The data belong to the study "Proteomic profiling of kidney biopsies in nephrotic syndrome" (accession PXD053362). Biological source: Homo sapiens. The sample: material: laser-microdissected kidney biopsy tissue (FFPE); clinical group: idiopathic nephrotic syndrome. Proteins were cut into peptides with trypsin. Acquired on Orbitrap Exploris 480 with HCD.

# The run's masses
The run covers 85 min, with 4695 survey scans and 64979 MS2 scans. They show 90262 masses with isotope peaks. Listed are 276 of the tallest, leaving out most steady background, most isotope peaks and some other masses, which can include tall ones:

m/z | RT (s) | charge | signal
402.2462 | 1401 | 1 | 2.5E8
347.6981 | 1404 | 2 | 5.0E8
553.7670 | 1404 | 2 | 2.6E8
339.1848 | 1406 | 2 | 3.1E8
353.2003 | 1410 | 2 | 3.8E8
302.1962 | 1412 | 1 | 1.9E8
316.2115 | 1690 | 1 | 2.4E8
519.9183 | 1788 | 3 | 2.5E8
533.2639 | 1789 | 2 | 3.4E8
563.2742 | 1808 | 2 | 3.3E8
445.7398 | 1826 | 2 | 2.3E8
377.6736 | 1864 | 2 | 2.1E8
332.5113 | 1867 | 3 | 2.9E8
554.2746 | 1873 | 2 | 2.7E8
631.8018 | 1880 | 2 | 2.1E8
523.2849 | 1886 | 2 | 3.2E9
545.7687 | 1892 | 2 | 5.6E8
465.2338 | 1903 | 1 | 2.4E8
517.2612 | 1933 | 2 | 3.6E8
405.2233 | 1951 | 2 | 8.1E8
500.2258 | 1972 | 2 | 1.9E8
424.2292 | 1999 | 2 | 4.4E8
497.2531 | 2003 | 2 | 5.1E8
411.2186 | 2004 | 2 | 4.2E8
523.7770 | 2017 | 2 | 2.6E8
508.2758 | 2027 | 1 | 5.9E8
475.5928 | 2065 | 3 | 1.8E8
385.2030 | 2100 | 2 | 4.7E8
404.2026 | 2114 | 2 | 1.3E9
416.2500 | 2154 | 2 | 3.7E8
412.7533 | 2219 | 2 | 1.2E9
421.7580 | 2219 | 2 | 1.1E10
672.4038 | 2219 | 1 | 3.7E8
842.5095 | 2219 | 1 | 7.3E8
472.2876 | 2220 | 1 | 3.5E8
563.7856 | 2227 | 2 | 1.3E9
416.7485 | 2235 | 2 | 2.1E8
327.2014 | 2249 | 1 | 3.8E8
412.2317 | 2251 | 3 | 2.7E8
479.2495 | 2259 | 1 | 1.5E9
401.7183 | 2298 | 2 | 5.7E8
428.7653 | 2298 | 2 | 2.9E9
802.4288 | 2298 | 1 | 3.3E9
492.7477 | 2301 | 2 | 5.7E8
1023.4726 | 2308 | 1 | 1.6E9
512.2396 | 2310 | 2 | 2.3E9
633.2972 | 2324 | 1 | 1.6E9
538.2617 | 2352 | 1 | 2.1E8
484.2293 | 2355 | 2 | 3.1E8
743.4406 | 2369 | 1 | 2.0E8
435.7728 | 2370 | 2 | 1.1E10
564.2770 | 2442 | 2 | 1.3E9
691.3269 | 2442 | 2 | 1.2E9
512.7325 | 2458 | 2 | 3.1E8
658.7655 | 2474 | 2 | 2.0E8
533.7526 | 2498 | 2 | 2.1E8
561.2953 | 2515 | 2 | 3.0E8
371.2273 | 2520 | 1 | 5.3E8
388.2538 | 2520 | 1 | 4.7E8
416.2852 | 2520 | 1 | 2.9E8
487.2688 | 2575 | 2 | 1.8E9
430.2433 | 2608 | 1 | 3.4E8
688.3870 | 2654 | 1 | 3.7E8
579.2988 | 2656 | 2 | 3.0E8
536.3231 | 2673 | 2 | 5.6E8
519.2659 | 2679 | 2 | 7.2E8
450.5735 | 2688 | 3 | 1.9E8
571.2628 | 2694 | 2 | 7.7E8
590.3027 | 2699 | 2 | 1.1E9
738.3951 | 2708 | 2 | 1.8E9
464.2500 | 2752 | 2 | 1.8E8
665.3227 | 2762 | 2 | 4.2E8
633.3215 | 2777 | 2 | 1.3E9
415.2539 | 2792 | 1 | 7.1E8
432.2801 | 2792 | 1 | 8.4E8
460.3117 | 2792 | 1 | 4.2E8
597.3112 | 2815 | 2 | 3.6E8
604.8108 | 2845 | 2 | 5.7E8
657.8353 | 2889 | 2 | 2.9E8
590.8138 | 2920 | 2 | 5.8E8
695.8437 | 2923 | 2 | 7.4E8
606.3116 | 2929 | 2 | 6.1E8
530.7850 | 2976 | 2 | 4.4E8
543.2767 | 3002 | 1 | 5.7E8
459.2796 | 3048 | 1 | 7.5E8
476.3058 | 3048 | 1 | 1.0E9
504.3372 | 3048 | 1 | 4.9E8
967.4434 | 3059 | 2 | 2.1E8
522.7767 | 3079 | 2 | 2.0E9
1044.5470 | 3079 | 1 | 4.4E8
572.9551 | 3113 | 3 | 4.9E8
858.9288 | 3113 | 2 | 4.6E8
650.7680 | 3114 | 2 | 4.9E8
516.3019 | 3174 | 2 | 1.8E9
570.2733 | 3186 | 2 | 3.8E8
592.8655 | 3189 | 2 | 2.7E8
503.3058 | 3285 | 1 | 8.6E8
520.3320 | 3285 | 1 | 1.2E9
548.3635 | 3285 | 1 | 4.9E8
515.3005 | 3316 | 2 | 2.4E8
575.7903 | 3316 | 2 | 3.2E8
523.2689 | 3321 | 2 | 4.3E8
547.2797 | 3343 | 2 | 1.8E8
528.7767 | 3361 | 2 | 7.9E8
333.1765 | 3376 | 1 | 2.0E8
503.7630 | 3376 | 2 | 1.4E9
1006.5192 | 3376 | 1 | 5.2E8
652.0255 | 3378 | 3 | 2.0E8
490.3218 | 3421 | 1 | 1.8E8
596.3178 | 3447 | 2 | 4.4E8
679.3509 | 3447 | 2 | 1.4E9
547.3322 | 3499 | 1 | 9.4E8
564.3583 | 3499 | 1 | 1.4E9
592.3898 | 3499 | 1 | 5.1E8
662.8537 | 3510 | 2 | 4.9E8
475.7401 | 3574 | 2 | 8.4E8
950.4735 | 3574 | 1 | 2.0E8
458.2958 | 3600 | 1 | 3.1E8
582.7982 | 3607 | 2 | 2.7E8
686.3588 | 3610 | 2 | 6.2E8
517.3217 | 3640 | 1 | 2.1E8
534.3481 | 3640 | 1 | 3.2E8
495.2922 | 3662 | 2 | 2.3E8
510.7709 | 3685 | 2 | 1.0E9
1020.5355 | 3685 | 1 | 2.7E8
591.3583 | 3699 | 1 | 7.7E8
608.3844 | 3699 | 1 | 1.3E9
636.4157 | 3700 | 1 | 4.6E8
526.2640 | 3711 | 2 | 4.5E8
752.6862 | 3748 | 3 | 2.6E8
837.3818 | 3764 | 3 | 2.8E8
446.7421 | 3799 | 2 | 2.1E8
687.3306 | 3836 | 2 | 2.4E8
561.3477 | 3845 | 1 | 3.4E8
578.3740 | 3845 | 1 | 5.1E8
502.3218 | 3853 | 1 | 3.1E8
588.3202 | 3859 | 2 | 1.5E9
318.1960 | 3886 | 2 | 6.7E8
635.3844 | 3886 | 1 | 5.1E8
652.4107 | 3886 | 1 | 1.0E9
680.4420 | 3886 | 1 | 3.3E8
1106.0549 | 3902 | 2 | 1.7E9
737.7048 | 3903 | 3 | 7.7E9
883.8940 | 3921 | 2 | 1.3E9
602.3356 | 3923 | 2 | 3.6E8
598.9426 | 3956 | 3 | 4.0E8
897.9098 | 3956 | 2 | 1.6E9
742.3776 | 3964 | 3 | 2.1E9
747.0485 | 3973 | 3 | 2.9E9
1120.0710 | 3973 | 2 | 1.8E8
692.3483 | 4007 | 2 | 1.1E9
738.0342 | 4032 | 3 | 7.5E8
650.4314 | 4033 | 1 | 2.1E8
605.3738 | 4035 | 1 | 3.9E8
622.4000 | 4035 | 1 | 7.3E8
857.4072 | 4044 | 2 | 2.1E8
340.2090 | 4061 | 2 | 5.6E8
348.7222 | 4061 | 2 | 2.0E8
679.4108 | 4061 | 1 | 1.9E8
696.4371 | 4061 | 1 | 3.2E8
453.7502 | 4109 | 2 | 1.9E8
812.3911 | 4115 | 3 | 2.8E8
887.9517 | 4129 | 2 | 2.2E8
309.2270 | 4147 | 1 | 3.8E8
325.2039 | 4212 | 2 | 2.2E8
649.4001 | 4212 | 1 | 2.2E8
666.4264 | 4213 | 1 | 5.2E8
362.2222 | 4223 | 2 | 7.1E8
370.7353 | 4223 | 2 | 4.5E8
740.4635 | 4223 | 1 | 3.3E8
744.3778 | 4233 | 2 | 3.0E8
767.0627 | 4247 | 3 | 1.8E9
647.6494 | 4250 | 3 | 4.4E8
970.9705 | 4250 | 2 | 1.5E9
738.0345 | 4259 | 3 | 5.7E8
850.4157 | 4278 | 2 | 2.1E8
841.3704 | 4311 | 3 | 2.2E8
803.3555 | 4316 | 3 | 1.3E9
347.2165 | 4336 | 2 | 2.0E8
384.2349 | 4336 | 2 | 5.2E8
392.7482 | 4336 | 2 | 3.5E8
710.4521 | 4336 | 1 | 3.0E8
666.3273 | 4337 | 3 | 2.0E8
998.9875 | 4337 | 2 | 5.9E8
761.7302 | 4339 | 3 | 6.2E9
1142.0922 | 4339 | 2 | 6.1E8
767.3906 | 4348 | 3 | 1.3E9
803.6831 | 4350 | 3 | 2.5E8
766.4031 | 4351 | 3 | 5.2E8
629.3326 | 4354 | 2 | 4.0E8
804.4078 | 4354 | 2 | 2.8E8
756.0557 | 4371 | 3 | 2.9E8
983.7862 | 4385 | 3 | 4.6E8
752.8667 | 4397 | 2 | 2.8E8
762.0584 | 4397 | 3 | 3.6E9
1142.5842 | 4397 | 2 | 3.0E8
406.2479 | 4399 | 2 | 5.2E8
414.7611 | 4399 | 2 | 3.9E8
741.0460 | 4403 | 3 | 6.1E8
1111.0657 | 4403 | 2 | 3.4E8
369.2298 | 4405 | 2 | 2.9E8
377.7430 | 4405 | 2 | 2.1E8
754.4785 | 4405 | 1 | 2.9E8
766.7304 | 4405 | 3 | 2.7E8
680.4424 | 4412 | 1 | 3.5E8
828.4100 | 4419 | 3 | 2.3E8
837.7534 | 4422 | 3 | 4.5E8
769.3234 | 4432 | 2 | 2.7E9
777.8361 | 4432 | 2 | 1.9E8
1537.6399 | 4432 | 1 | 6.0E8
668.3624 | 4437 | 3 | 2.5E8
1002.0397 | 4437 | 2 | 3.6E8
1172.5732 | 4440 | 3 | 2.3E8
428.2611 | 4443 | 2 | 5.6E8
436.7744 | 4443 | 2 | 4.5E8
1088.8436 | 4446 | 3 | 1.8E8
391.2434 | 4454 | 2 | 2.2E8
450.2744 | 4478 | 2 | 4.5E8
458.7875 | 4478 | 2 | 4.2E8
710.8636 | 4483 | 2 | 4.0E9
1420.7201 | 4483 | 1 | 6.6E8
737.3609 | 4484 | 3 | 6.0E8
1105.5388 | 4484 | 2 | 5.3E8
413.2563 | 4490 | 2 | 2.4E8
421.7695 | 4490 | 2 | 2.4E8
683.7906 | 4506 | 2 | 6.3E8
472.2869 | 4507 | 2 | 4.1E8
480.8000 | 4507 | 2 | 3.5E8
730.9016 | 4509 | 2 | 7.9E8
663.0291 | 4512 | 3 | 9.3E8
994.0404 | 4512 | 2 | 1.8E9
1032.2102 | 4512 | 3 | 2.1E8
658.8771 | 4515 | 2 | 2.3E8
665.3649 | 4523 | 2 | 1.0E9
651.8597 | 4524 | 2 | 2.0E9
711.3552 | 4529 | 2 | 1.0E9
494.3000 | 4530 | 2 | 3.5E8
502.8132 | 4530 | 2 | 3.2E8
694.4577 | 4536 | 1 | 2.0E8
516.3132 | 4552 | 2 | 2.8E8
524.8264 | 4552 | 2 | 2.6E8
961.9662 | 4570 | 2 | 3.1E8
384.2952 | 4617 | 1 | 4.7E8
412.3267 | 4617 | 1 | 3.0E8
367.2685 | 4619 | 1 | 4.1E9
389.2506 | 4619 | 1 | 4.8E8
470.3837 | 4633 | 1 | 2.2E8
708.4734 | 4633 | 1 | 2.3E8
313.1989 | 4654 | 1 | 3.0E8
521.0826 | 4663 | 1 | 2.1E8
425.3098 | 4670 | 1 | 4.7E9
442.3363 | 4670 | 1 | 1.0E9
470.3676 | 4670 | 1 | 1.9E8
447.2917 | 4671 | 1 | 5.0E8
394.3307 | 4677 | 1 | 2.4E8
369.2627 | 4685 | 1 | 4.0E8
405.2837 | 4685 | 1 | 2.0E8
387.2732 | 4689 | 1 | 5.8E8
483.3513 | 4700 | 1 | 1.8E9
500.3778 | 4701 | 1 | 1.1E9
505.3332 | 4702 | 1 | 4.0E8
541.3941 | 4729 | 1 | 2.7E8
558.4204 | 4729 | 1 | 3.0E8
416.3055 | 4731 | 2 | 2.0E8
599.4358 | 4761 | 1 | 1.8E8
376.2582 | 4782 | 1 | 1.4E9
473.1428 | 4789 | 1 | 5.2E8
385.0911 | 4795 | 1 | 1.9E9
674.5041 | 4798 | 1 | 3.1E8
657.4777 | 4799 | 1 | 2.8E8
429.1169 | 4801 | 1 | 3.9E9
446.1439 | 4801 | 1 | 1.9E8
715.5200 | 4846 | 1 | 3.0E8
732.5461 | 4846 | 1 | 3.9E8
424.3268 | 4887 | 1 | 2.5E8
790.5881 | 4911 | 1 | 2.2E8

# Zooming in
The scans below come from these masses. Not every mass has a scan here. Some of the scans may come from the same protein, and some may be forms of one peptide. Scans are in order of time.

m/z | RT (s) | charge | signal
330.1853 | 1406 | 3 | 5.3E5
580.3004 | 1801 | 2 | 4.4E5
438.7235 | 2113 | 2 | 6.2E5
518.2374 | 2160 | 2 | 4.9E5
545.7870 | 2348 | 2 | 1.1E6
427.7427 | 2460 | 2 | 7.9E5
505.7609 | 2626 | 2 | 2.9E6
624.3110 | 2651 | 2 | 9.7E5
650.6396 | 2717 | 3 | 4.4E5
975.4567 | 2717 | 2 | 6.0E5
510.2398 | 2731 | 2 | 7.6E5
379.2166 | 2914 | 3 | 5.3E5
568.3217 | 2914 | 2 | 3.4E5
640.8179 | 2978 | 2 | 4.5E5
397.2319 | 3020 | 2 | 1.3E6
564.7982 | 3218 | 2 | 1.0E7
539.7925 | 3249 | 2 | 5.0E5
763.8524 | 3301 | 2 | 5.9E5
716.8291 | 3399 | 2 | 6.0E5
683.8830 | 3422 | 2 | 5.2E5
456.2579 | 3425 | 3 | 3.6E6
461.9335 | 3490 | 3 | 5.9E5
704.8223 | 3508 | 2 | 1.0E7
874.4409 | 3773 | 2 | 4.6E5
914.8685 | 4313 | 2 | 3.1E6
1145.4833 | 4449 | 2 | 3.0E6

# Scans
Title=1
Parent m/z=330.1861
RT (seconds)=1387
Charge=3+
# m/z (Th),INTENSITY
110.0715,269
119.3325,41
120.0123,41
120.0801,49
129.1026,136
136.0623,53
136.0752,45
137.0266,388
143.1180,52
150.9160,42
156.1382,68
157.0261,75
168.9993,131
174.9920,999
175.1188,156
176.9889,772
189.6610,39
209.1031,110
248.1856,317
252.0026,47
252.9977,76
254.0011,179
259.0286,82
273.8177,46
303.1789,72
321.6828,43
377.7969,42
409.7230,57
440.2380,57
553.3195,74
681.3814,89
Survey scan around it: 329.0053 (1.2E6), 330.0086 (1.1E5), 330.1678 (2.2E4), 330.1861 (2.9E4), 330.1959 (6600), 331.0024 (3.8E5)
Plausible peptides: {"VAHQLHQR": 0.99}
Protein: Sushi domain-containing protein 2 (SUSD2, Q9UGT4)
Fragment ions:
immonium H	110.0715
a(2)	143.1180
y(1)	175.1188
y(2)	303.1789
y(6)^2+	409.7230
y(3)	440.2380
y(4)	553.3195
y(5)	681.3814

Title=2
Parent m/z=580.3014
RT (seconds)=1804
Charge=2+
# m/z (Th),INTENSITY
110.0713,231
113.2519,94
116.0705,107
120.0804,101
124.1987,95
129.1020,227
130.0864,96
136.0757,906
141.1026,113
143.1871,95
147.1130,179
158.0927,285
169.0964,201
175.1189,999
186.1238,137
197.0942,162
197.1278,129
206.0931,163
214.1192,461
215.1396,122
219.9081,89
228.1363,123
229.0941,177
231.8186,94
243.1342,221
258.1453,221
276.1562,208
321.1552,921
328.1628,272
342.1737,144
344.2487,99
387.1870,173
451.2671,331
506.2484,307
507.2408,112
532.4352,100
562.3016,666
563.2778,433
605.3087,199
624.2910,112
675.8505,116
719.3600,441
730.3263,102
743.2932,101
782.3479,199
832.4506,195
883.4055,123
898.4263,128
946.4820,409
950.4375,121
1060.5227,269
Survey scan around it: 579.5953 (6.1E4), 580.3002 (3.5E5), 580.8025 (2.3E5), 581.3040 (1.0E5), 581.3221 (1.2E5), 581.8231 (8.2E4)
Plausible peptides: {"VNNLNVTEEK": 0.99}
Protein: Superoxide dismutase [Mn], mitochondrial (SOD2, P04179)
Fragment ions:
y(1)-H2O	129.1020
y(1)-NH3	130.0864
y(1)	147.1130
a(2)	186.1238
b(2)-NH3	197.0942
b(2)	214.1192
y(2)-H2O	258.1453
y(2)	276.1562
b(3)	328.1628
y(3)-H2O	387.1870
y(4)	506.2484
y(5)	605.3087
y(6)	719.3600
y(7)	832.4506
y(8)	946.4820
y(9)	1060.5227

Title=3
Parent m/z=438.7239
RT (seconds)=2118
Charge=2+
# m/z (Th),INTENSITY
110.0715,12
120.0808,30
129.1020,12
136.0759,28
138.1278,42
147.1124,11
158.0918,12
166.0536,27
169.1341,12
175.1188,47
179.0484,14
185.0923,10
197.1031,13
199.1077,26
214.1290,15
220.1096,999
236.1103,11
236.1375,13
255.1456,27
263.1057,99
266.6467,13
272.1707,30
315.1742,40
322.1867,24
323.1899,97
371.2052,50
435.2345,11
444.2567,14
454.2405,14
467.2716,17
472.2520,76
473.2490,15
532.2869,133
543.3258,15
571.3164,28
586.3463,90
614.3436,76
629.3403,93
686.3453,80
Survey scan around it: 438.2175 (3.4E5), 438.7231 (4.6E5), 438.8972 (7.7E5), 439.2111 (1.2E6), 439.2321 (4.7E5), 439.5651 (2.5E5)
Plausible peptides: {"GRPVGFPM[+15.9949]": 0.60, "GRPVGFP[+15.9949]M": 0.10}
Protein: Heterogeneous nuclear ribonucleoprotein K (HNRNPK, P61978), if the peptide is right
Fragment ions (top candidate):
immonium F	120.0808
y(1)	166.0536
b(2)-NH3	197.1031
y(2)-CH4SO	199.1077
b(2)	214.1290
y(2)	263.1057
b(5)	467.2716
a(6)	586.3463
b(6)	614.3436

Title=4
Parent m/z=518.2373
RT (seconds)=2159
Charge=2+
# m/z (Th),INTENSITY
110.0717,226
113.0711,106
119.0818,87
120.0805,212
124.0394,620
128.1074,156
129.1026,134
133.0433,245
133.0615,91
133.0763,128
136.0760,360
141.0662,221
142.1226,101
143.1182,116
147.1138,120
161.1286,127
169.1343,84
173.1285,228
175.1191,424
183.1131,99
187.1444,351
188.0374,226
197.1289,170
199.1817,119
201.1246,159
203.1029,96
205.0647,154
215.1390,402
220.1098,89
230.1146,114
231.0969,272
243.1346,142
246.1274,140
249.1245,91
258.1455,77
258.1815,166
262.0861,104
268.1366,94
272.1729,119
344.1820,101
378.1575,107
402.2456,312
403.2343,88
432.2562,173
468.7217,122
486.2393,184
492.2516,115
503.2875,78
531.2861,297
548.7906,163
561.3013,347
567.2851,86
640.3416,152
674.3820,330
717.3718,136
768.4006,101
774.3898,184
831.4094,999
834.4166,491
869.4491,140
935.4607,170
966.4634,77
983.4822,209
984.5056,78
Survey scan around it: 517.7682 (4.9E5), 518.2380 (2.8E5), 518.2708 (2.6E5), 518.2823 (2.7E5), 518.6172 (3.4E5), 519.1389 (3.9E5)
Plausible peptides: {"GM[+15.9949]GGWEGGIR": 0.99}
Protein: Arylsulfatase F (ARSF, P54793) (or a close relative)
Fragment ions:
b(2)-CH4SO	141.0662
y(1)	175.1191
b(2)	205.0647
b(3)	262.0861
y(4)	402.2456
prec-CH4SO^2+	486.2393
y(5)	531.2861
y(6)	717.3718
y(7)	774.3898
y(8)	831.4094

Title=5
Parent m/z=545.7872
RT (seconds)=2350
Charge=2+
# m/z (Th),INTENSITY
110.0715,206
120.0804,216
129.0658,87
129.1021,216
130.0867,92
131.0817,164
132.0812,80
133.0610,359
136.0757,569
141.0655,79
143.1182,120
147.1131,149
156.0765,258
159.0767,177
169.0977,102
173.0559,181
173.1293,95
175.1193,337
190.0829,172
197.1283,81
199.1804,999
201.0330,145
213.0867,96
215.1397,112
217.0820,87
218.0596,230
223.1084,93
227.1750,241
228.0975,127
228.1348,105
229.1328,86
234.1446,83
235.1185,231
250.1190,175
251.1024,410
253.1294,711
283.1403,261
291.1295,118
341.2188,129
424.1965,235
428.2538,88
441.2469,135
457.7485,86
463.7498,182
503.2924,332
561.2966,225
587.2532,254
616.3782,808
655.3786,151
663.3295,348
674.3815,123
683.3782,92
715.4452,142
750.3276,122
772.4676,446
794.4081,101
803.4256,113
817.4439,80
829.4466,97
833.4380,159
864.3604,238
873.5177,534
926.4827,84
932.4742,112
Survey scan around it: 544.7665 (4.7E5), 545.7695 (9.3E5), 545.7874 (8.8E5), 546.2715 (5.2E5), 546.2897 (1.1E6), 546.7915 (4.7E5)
Plausible peptides: {"GC[+57.0215]TGVITLNR": 0.99}
Protein: 3-hydroxyisobutyryl-CoA hydrolase, mitochondrial (HIBCH, Q6NVY1)
Fragment ions:
y(1)	175.1193
b(2)	218.0596
y(8)-H2O^2+	428.2538
y(4)	503.2924
y(5)	616.3782
y(6)	715.4452
y(7)	772.4676
y(8)	873.5177

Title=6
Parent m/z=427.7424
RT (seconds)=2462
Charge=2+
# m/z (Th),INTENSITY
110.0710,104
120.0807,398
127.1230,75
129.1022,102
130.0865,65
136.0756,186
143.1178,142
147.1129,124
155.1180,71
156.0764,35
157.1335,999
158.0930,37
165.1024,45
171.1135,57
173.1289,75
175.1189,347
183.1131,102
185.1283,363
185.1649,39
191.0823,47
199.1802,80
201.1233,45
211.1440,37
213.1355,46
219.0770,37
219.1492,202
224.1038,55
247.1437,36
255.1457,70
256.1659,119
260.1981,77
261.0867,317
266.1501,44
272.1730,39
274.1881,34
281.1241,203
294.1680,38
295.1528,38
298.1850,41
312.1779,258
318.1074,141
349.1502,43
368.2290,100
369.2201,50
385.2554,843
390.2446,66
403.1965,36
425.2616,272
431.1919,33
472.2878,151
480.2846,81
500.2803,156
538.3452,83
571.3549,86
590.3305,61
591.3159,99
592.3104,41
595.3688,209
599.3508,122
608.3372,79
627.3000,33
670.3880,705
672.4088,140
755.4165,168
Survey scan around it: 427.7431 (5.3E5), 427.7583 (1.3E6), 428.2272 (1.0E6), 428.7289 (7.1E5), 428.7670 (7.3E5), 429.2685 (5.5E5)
Plausible peptides: {"VFQGYLK": 0.85}
Protein: Long-chain-fatty-acid--CoA ligase 1 (ACSL1, P33121)
Fragment ions:
immonium F	120.0807
y(1)-H2O	129.1022
y(1)-NH3	130.0865
immonium Y	136.0756
y(1)	147.1129
a(2)	219.1492
b(2)	247.1437
y(2)	260.1981
y(4)	480.2846
y(5)-NH3	591.3159
y(5)	608.3372
y(6)	755.4165

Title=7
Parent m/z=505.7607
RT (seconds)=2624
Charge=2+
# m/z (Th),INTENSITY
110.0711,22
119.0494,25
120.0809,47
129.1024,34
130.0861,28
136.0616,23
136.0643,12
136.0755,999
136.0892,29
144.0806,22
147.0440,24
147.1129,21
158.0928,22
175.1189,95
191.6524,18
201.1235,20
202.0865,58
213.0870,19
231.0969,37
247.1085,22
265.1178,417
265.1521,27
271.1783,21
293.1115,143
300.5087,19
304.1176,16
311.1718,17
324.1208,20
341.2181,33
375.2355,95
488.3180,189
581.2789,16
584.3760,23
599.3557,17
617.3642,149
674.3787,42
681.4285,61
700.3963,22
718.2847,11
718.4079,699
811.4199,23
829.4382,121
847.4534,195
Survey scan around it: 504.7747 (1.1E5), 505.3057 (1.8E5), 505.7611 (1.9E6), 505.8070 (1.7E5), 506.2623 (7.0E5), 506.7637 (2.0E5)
Plausible peptides: {"YETELSLR": 0.99}
Protein: Keratin, type I cuticular Ha3-I (KRT33A, O76009) (or a close relative), a common contaminant
Fragment ions:
immonium Y	136.0755
y(1)-NH3	158.0928
y(1)	175.1189
internal-LS	201.1235
internal-ET-H2O	213.0870
internal-ET	231.0969
a(2)	265.1178
y(2)-NH3	271.1783
b(2)	293.1115
y(3)	375.2355
y(4)	488.3180
y(5)-H2O	599.3557
y(5)	617.3642
y(6)-H2O	700.3963
y(6)	718.4079
y(7)-H2O	829.4382
y(7)	847.4534

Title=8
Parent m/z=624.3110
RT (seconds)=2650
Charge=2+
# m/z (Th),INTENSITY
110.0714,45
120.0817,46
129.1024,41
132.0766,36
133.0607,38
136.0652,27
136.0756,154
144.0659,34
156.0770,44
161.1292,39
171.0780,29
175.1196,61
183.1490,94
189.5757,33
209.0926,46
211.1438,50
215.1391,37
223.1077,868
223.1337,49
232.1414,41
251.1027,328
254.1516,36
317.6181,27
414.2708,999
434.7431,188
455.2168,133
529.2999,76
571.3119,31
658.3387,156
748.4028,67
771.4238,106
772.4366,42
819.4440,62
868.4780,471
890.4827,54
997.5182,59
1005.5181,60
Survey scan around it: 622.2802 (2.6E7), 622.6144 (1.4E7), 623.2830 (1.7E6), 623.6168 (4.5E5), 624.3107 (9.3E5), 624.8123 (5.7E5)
Plausible peptides: none found

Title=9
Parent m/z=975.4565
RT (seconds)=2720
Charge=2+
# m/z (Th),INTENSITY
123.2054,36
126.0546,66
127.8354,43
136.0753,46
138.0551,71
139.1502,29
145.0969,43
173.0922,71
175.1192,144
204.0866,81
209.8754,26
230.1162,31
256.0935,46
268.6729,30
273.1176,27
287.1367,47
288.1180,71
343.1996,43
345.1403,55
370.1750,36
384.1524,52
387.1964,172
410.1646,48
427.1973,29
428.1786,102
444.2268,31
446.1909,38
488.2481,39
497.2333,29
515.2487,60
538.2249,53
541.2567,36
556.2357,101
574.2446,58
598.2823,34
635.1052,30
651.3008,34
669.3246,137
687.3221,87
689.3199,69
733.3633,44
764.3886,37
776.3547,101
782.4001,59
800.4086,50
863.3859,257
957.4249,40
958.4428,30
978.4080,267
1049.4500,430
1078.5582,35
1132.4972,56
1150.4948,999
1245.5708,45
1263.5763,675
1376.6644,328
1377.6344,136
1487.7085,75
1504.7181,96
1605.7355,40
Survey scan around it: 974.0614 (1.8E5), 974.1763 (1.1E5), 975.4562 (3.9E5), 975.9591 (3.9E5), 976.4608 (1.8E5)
Plausible peptides: {"TADGTQLLTADSSGGSTPDR": 0.99}
Protein: Sushi domain-containing protein 2 (SUSD2, Q9UGT4)
Fragment ions:
a(2)	145.0969
b(2)	173.0922
y(1)	175.1192
y(2)-NH3	273.1176
internal-GTQ	287.1367
b(3)	288.1180
internal-TQL	343.1996
b(4)	345.1403
y(3)-NH3	370.1750
y(3)	387.1964
b(5)-H2O	428.1786
b(5)	446.1909
y(4)	488.2481
b(6)-H2O	556.2357
b(6)	574.2446
b(7)-H2O	669.3246
b(7)	687.3221
y(7)	689.3199
y(8)	776.3547
b(8)-H2O	782.4001
b(8)	800.4086
y(9)	863.3859
y(10)	978.4080
y(11)	1049.4500
y(12)-H2O	1132.4972
y(12)	1150.4948
y(13)-H2O	1245.5708
y(13)	1263.5763
y(14)	1376.6644
y(15)-NH3	1487.7085
y(15)	1504.7181

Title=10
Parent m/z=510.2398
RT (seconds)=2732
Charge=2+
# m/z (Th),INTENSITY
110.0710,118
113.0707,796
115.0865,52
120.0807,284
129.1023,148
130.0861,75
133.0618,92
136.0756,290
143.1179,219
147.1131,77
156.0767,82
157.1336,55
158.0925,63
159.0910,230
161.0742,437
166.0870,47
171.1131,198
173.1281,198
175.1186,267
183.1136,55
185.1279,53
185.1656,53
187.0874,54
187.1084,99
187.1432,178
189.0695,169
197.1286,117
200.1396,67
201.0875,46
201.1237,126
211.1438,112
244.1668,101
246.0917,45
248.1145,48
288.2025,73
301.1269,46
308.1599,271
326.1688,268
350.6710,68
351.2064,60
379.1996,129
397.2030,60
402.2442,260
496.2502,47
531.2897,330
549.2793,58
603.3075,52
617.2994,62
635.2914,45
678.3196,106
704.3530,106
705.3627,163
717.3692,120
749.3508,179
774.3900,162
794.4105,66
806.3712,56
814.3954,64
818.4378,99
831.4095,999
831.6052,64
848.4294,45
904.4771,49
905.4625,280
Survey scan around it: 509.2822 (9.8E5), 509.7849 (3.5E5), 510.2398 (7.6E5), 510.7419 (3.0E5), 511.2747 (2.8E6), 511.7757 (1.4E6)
Relative to scan 4, the neutral mass is about 16.00 Da lighter. The peaks in common include scan 4's y(1), y(4), y(5), y(6), y(7) and y(8). Shifted by that mass: that scan's b(2) to 189.0695, b(3) to 246.0917.
Plausible peptides: {"GMGGWEGGIR": 0.99}
Protein: Arylsulfatase F (ARSF, P54793) (or a close relative)
Fragment ions:
y(1)-NH3	158.0925
immonium W	159.0910
a(2)	161.0742
y(1)	175.1186
b(2)	189.0695
b(3)	246.0917
y(2)	288.2025
y(6)-NH3^2+	350.6710
y(4)	402.2442
y(5)	531.2897
y(6)	717.3692
y(7)	774.3900
y(8)-NH3	814.3954
y(8)	831.4095

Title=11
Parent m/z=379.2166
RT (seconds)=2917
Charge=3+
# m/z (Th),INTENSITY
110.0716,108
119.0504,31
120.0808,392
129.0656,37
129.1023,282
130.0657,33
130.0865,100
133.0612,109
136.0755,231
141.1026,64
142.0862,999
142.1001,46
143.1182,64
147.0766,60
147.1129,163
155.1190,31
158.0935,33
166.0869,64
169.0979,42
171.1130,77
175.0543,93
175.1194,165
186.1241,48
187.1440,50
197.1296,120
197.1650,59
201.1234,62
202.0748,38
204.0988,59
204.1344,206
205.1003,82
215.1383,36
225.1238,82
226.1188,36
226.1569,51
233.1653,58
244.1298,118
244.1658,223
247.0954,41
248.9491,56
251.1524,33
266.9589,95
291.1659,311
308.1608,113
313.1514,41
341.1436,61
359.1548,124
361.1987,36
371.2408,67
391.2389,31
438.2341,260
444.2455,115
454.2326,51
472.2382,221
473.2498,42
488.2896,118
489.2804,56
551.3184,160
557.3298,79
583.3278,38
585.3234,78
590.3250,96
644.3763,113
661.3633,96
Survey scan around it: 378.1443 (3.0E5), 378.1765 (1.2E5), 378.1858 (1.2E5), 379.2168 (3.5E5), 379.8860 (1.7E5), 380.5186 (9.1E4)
Plausible peptides: {"KDDIILFSGK": 0.99}
Protein: Serpin B7 (SERPINB7, O75635)
Fragment ions:
immonium F	120.0808
y(1)-H2O	129.1023
y(1)-NH3	130.0865
y(1)	147.1129
y(2)-H2O	186.1241
y(2)	204.1344
b(2)-H2O	226.1188
b(2)	244.1298
y(3)	291.1659
b(3)-H2O	341.1436
b(3)	359.1548
y(4)	438.2341
a(4)	444.2455
b(4)-H2O	454.2326
b(4)	472.2382
y(5)	551.3184
a(5)	557.3298
b(5)	585.3234

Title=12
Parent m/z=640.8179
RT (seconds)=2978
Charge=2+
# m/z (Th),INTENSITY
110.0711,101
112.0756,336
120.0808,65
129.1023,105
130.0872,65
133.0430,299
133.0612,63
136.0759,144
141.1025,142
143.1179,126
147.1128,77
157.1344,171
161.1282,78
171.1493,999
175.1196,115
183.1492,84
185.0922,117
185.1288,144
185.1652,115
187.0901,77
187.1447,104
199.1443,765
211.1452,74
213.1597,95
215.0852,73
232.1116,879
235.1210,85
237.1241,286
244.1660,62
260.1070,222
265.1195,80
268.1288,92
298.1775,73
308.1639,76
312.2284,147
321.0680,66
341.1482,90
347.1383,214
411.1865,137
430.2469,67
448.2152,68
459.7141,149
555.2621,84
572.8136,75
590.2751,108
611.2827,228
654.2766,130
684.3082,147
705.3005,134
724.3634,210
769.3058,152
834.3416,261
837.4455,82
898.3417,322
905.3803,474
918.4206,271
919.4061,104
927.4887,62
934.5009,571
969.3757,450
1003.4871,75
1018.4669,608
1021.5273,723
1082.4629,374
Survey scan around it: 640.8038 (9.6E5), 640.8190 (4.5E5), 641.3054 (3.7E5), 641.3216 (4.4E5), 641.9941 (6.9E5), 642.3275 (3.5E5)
Plausible peptides: {"C[+57.0215]VSPLLYESGR": 0.99}
Protein: Sushi domain-containing protein 2 (SUSD2, Q9UGT4)
Fragment ions:
a(1)	133.0430
immonium Y	136.0759
y(1)	175.1196
a(2)	232.1116
b(2)	260.1070
internal-SPL	298.1775
b(3)	347.1383
y(4)	448.2152
y(5)	611.2827
y(6)	724.3634
y(7)	837.4455
y(8)	934.5009
y(9)	1021.5273

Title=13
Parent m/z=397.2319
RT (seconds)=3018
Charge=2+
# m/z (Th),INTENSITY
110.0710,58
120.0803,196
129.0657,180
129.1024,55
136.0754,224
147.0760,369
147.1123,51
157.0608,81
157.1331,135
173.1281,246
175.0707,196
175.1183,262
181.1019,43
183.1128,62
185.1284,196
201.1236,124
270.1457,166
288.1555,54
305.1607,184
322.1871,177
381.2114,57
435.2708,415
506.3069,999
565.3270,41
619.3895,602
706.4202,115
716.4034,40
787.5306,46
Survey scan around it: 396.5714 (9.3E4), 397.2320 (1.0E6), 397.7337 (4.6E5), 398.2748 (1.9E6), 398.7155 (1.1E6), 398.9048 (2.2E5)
Plausible peptides: {"SSLALFR": 0.99}
Protein: SPRY domain-containing protein 4 (SPRYD4, Q8WW59)
Fragment ions:
immonium F	120.0803
a(2)	147.0760
b(2)-H2O	157.0608
internal-LA-CO	157.1331
internal-SL-CO	173.1281
b(2)	175.0707
y(1)	175.1183
internal-SL-H2O	183.1128
internal-LA	185.1284
internal-SL	201.1236
b(3)-H2O	270.1457
b(3)	288.1555
y(2)-NH3	305.1607
y(2)	322.1871
y(3)	435.2708
y(4)	506.3069
y(5)	619.3895
y(6)	706.4202

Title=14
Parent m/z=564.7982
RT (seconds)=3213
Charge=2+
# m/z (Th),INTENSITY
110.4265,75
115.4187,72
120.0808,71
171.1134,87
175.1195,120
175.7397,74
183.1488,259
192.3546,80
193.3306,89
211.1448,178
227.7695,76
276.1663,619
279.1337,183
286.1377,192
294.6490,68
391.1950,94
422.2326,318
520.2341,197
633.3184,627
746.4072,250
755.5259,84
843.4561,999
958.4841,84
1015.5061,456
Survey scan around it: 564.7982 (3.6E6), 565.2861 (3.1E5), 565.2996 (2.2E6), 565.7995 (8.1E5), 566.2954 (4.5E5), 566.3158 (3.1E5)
Plausible peptides: {"IGDPLLEDTR": 0.99}
Protein: 4-trimethylaminobutyraldehyde dehydrogenase (ALDH9A1, P49189)
Fragment ions:
b(2)	171.1134
y(1)	175.1195
internal-PL-CO	183.1488
internal-PL	211.1448
y(2)	276.1663
b(3)	286.1377
y(3)	391.1950
y(7)^2+	422.2326
y(4)	520.2341
y(5)	633.3184
y(6)	746.4072
y(7)	843.4561
y(8)	958.4841
y(9)	1015.5061

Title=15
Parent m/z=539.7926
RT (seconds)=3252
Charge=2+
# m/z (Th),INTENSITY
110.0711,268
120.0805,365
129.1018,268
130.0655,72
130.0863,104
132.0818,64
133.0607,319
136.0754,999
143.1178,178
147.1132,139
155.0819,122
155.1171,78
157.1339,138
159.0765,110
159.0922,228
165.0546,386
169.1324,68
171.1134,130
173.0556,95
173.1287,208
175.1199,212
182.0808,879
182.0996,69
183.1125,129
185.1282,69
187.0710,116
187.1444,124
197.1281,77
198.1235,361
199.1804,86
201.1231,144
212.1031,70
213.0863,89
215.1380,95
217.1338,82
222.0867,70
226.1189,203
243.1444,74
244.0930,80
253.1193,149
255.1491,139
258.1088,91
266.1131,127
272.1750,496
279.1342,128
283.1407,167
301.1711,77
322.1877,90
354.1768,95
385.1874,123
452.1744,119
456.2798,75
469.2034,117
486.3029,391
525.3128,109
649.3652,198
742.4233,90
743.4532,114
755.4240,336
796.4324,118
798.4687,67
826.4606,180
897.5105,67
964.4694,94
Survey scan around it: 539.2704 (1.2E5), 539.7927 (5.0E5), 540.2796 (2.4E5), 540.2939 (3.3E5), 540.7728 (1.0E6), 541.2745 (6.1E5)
Plausible peptides: {"KVDIIADAAY": 0.65}
Protein: Hydroxysteroid dehydrogenase-like protein 2 (HSDL2, Q6YN16), if the peptide is right
Fragment ions:
immonium Y	136.0754
y(1)	182.0808
y(2)	253.1193
internal-ADA	258.1088
b(4)	456.2798
b(7)	755.4240
a(8)	798.4687
b(8)	826.4606
b(9)	897.5105

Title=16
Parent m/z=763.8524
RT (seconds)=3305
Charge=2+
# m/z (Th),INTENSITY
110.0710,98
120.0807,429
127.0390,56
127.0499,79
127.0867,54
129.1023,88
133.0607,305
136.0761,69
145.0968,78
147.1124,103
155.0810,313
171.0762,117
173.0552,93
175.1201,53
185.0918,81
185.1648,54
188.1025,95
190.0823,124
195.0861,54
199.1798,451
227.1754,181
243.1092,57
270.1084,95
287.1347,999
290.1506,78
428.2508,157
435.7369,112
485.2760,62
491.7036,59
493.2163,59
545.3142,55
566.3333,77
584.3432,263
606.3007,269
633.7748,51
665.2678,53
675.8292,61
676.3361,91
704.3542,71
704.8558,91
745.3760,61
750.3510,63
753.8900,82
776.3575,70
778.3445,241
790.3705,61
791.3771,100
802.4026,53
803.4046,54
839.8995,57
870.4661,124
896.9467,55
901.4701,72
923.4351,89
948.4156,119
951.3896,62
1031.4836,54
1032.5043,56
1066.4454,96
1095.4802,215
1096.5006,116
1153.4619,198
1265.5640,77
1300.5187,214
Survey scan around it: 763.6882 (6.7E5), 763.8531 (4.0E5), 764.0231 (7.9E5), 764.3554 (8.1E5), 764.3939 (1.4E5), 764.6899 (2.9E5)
Plausible peptides: {"IIFSDC[+57.0215]DMNNAVK": 0.99}
Protein: 4-trimethylaminobutyraldehyde dehydrogenase (ALDH9A1, P49189)
Fragment ions:
immonium F	120.0807
y(1)-H2O	129.1023
y(1)	147.1124
a(2)	199.1798
b(2)	227.1754
y(5)	545.3142
y(6)	676.3361
y(7)	791.3771
y(8)	951.3896
y(9)	1066.4454
y(10)	1153.4619
y(11)	1300.5187

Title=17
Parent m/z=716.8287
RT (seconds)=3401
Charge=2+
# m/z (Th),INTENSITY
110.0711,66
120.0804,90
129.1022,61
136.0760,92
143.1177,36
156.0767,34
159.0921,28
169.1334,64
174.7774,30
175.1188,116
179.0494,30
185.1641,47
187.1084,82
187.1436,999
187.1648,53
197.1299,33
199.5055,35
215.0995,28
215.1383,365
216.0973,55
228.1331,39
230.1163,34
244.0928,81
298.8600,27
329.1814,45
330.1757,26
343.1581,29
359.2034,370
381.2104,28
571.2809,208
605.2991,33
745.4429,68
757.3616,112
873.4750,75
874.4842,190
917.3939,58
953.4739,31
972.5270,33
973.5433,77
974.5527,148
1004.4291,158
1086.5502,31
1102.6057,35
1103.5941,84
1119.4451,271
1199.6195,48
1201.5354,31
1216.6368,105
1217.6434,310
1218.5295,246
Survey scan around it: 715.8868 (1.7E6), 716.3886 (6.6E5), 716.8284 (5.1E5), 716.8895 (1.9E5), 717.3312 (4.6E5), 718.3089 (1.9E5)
Plausible peptides: {"TLVDSC[+57.0215]WPDPSR": 0.99}
Protein: Arylsulfatase F (ARSF, P54793)
Fragment ions:
immonium W	159.0921
y(1)	175.1188
a(2)	187.1436
b(2)-H2O	197.1299
b(2)	215.1383
y(3)	359.2034
y(5)	571.2809
y(6)	757.3616
y(7)	917.3939
y(8)	1004.4291
y(9)	1119.4451
y(10)	1218.5295

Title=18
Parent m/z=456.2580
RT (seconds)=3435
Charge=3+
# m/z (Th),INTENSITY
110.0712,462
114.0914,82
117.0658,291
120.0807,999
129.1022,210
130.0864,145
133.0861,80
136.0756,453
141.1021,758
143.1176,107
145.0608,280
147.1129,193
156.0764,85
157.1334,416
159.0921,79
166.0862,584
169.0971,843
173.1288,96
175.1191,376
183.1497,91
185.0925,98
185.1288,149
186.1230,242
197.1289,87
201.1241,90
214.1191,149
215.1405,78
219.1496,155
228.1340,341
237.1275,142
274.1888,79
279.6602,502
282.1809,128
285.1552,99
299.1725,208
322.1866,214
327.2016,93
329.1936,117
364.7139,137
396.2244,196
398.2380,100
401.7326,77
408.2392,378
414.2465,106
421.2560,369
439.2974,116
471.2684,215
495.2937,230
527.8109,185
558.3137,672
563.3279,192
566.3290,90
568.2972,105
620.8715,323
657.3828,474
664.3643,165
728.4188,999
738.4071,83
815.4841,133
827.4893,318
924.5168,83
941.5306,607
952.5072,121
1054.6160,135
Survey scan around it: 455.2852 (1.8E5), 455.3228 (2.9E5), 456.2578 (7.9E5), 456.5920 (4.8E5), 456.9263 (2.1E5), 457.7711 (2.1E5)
Plausible peptides: {"GSPAINVAVHVFR": 0.99}
Protein: Transthyretin (TTR, P02766)
Fragment ions:
immonium H	110.0712
a(2)	117.0658
immonium F	120.0807
internal-PA-CO	141.1021
b(2)	145.0608
internal-AI-CO	157.1334
internal-PA	169.0971
y(1)	175.1191
internal-SP	185.0925
internal-AI	185.1288
a(3)	214.1191
internal-IN	228.1340
y(4)^2+	279.6602
internal-PAI	282.1809
internal-NVA	285.1552
internal-AIN	299.1725
y(2)	322.1866
internal-INV	327.2016
y(5)^2+	329.1936
y(6)^2+	364.7139
internal-PAIN	396.2244
internal-AINV	398.2380
y(11)^3+	408.2392
y(7)^2+	414.2465
y(3)	421.2560
y(8)^2+	471.2684
internal-PAINV	495.2937
y(9)^2+	527.8109
y(4)	558.3137
y(10)^2+	563.3279
internal-PAINVA	566.3290
y(5)	657.3828
y(6)	728.4188
y(7)	827.4893
y(8)	941.5306
y(9)	1054.6160

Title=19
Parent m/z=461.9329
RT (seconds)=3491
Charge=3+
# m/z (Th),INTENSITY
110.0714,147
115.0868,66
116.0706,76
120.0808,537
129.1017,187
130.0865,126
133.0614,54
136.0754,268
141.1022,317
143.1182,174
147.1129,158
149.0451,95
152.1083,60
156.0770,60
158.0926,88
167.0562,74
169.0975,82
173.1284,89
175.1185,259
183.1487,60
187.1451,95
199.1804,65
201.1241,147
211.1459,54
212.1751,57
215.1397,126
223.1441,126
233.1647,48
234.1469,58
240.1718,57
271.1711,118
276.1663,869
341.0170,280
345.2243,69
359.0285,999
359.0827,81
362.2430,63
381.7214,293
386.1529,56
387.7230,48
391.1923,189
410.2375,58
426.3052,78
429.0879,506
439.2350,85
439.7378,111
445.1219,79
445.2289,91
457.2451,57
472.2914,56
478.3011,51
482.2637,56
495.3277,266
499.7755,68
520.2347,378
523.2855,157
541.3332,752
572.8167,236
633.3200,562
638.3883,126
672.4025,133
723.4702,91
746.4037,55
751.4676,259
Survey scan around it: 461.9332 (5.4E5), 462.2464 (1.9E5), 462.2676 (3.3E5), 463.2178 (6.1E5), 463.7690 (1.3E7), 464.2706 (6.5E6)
Relative to scan 14, this peptide measures about 255.20 Da heavier. Shared peaks include that scan's y(1), y(2), y(3), y(4), y(5) and y(6). Moved by the same mass: scan 14's b(2) to 426.3052 (b(4) here), b(3) to 541.3332 (b(5) here).
Plausible peptides: {"IK[+14.0157]IGDPLLEDTR": 0.75, "IKIGD[+14.0157]PLLEDTR": 0.10}
Protein: 4-trimethylaminobutyraldehyde dehydrogenase (ALDH9A1, P49189)
Fragment ions (top candidate):
y(1)-NH3	158.0926
y(1)	175.1185
b(5)^2+	271.1711
y(2)	276.1663
y(3)	391.1923
b(4)	426.3052
y(4)	520.2347
b(5)	541.3332
y(5)	633.3200
b(6)	638.3883
a(7)	723.4702
y(6)	746.4037
b(7)	751.4676

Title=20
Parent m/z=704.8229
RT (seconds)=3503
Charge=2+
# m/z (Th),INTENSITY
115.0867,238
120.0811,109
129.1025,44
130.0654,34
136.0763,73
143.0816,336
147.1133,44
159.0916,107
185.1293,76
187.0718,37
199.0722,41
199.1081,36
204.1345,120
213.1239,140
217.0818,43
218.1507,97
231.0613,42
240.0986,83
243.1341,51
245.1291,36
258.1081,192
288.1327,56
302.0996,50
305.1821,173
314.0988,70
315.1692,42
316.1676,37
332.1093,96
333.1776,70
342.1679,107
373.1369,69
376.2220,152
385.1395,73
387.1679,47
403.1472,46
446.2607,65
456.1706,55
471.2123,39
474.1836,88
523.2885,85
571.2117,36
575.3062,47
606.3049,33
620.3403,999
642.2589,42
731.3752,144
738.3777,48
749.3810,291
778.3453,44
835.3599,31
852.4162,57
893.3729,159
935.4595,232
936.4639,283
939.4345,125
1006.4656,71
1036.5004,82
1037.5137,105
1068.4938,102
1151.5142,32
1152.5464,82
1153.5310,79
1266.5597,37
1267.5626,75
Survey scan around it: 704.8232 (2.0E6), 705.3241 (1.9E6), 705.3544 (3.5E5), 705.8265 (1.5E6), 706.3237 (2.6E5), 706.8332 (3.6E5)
Plausible peptides: no peptide assigned

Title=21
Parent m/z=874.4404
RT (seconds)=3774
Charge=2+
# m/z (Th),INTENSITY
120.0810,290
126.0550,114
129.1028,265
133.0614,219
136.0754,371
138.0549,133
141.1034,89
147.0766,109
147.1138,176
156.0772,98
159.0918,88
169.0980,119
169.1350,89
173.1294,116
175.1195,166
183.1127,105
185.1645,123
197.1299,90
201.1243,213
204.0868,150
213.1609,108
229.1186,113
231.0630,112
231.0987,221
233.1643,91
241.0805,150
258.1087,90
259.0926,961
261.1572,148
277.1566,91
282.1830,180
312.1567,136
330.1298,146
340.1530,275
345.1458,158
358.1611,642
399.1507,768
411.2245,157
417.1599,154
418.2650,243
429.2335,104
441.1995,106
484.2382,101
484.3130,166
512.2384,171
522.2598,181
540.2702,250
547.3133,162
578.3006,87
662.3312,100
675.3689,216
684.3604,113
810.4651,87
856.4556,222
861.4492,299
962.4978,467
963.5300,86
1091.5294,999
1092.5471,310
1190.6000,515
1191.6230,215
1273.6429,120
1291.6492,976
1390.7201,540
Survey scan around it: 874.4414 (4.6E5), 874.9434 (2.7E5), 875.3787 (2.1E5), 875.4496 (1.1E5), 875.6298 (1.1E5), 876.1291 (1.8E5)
Plausible peptides: not identified

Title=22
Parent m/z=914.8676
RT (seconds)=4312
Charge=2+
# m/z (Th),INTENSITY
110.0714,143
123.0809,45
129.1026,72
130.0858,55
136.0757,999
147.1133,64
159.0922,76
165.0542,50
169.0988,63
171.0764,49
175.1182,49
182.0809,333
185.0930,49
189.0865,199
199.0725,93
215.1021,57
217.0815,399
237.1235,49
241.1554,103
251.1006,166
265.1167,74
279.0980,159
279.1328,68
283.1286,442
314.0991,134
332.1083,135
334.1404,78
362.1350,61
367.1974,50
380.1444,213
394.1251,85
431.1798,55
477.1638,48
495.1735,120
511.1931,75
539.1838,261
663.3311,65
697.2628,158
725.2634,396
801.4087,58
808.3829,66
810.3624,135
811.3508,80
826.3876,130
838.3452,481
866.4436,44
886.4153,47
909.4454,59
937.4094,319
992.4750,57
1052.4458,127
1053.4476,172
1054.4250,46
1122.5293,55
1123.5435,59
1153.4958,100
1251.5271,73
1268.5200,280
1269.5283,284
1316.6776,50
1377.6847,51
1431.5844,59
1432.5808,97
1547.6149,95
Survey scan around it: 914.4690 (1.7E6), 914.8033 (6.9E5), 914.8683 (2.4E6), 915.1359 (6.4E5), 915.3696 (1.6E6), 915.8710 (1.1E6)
Plausible peptides: {"GNDDHWIVDTDYDTY": 0.99}
Protein: Retinol-binding protein 4 (RBP4, P02753)
Fragment ions:
immonium H	110.0714
immonium Y	136.0757
immonium W	159.0922
y(1)	182.0809
internal-DT-CO	189.0865
internal-DT-H2O	199.0725
internal-VD	215.1021
internal-DT	217.0815
internal-DY-CO	251.1006
y(2)-H2O	265.1167
internal-DY	279.0980
y(2)	283.1286
internal-DTD-H2O	314.0991
internal-DTD	332.1083
y(3)-H2O	380.1444
internal-DYD	394.1251
internal-VDTD	431.1798
internal-DTDY	495.1735
a(5)	511.1931
b(5)	539.1838
b(6)	725.2634
b(7)	838.3452
b(8)	937.4094
b(9)	1052.4458
b(10)	1153.4958
b(11)	1268.5200
b(11) isotope	1269.5283
b(12)	1431.5844
b(12) isotope	1432.5808

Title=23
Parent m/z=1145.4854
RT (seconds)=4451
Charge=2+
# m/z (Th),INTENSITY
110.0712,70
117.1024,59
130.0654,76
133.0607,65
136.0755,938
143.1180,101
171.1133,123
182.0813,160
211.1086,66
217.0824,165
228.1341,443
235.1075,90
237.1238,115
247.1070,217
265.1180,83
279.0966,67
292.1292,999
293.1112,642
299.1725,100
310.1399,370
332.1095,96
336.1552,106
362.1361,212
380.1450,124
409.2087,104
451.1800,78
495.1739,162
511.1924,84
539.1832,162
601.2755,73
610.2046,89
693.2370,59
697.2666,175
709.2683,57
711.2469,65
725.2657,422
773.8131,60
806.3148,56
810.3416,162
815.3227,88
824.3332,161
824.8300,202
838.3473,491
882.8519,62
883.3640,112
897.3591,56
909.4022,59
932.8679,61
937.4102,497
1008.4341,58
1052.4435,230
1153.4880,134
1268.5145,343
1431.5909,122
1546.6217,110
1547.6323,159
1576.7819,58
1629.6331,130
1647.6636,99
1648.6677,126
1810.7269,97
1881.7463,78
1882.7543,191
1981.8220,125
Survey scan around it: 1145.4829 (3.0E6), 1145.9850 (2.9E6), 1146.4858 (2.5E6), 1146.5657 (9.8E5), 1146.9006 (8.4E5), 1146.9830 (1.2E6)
Relative to scan 22, this peptide measures about 461.24 Da heavier. Shared peaks include scan 22's b(6), b(7), b(8), b(9), b(10), b(11), b(12) and y(1).
Plausible peptides: {"GNDDHWIVDTDYDTYAVQY": 0.99}
Protein: Retinol-binding protein 4 (RBP4, P02753)
Fragment ions:
immonium H	110.0712
immonium Y	136.0755
internal-AV-CO	143.1180
internal-AV	171.1133
y(1)	182.0813
internal-DT	217.0824
internal-VQ	228.1341
internal-YA	235.1075
internal-TY-CO	237.1238
internal-TY-H2O	247.1070
internal-TY	265.1180
internal-DY	279.0966
y(2)-H2O	292.1292
y(2)-NH3	293.1112
internal-AVQ	299.1725
y(2)	310.1399
internal-DTD	332.1095
internal-TYA	336.1552
internal-TDY-H2O	362.1361
internal-TDY	380.1450
y(3)	409.2087
internal-DTYA	451.1800
internal-DTDY	495.1739
a(5)	511.1924
b(5)	539.1832
a(6)	697.2666
b(6)	725.2657
b(13)^2+	773.8131
b(14)-H2O^2+	815.3227
b(14)^2+	824.3332
b(14)^2+ isotope	824.8300
b(7)	838.3473
b(15)-NH3^2+	897.3591
b(16)-NH3^2+	932.8679
b(8)	937.4102
b(9)	1052.4435
b(10)	1153.4880
b(11)	1268.5145
b(12)	1431.5909
b(13)	1546.6217
b(13) isotope	1547.6323
b(14)-H2O	1629.6331
b(14)	1647.6636
b(14) isotope	1648.6677
b(15)	1810.7269
b(16)	1881.7463

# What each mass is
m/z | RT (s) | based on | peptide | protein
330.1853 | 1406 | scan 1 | VAHQLHQR | SUSD2
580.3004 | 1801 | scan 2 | VNNLNVTEEK | SOD2
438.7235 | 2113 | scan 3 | GRPVGFPM[+15.9949] (uncertain) | HNRNPK, if the peptide is right
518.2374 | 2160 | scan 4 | GM[+15.9949]GGWEGGIR | ARSF (or a close relative)
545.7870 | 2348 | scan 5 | GC[+57.0215]TGVITLNR | HIBCH
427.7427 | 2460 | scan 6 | VFQGYLK | ACSL1
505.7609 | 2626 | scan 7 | YETELSLR | KRT33A (or a close relative), a contaminant
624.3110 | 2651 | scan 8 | unknown | -
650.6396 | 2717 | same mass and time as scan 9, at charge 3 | TADGTQLLTADSSGGSTPDR | SUSD2
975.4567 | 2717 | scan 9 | TADGTQLLTADSSGGSTPDR | SUSD2
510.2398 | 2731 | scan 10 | GMGGWEGGIR | ARSF (or a close relative)
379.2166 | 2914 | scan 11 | KDDIILFSGK | SERPINB7
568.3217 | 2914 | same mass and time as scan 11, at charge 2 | KDDIILFSGK | SERPINB7
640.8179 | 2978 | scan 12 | C[+57.0215]VSPLLYESGR | SUSD2
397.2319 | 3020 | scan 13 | SSLALFR | SPRYD4
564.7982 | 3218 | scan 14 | IGDPLLEDTR | ALDH9A1
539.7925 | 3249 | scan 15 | KVDIIADAAY (uncertain) | HSDL2, if the peptide is right
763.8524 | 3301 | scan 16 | IIFSDC[+57.0215]DMNNAVK | ALDH9A1
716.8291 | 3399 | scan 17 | TLVDSC[+57.0215]WPDPSR | ARSF
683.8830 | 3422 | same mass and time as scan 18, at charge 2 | GSPAINVAVHVFR | TTR
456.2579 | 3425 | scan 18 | GSPAINVAVHVFR | TTR
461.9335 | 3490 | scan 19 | IK[+14.0157]IGDPLLEDTR (site uncertain) | ALDH9A1
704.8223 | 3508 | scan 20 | unknown | -
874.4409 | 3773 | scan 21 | unknown | -
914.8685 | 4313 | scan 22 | GNDDHWIVDTDYDTY | RBP4
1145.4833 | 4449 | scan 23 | GNDDHWIVDTDYDTYAVQY | RBP4

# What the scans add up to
- Scans 1, 9 and 12: 3 peptides of Sushi domain-containing protein 2 (SUSD2, Q9UGT4). These scans cover residues 115-125, 369-388 and 707-714 of its 822 residues.
- Scans 4, 10 and 17: 2 peptides of Arylsulfatase F (ARSF, P54793). These scans cover residues 168-179 and 371-380 of its 590 residues. 1 of the peptides could also come from a close relative.
- Scans 14, 16 and 19: 3 peptides of 4-trimethylaminobutyraldehyde dehydrogenase (ALDH9A1, P49189). These scans cover residues 262-274 and 315-326 of its 494 residues.
- Scans 22 and 23: 2 peptides of Retinol-binding protein 4 (RBP4, P02753). These scans cover residues 118-136 of its 201 residues.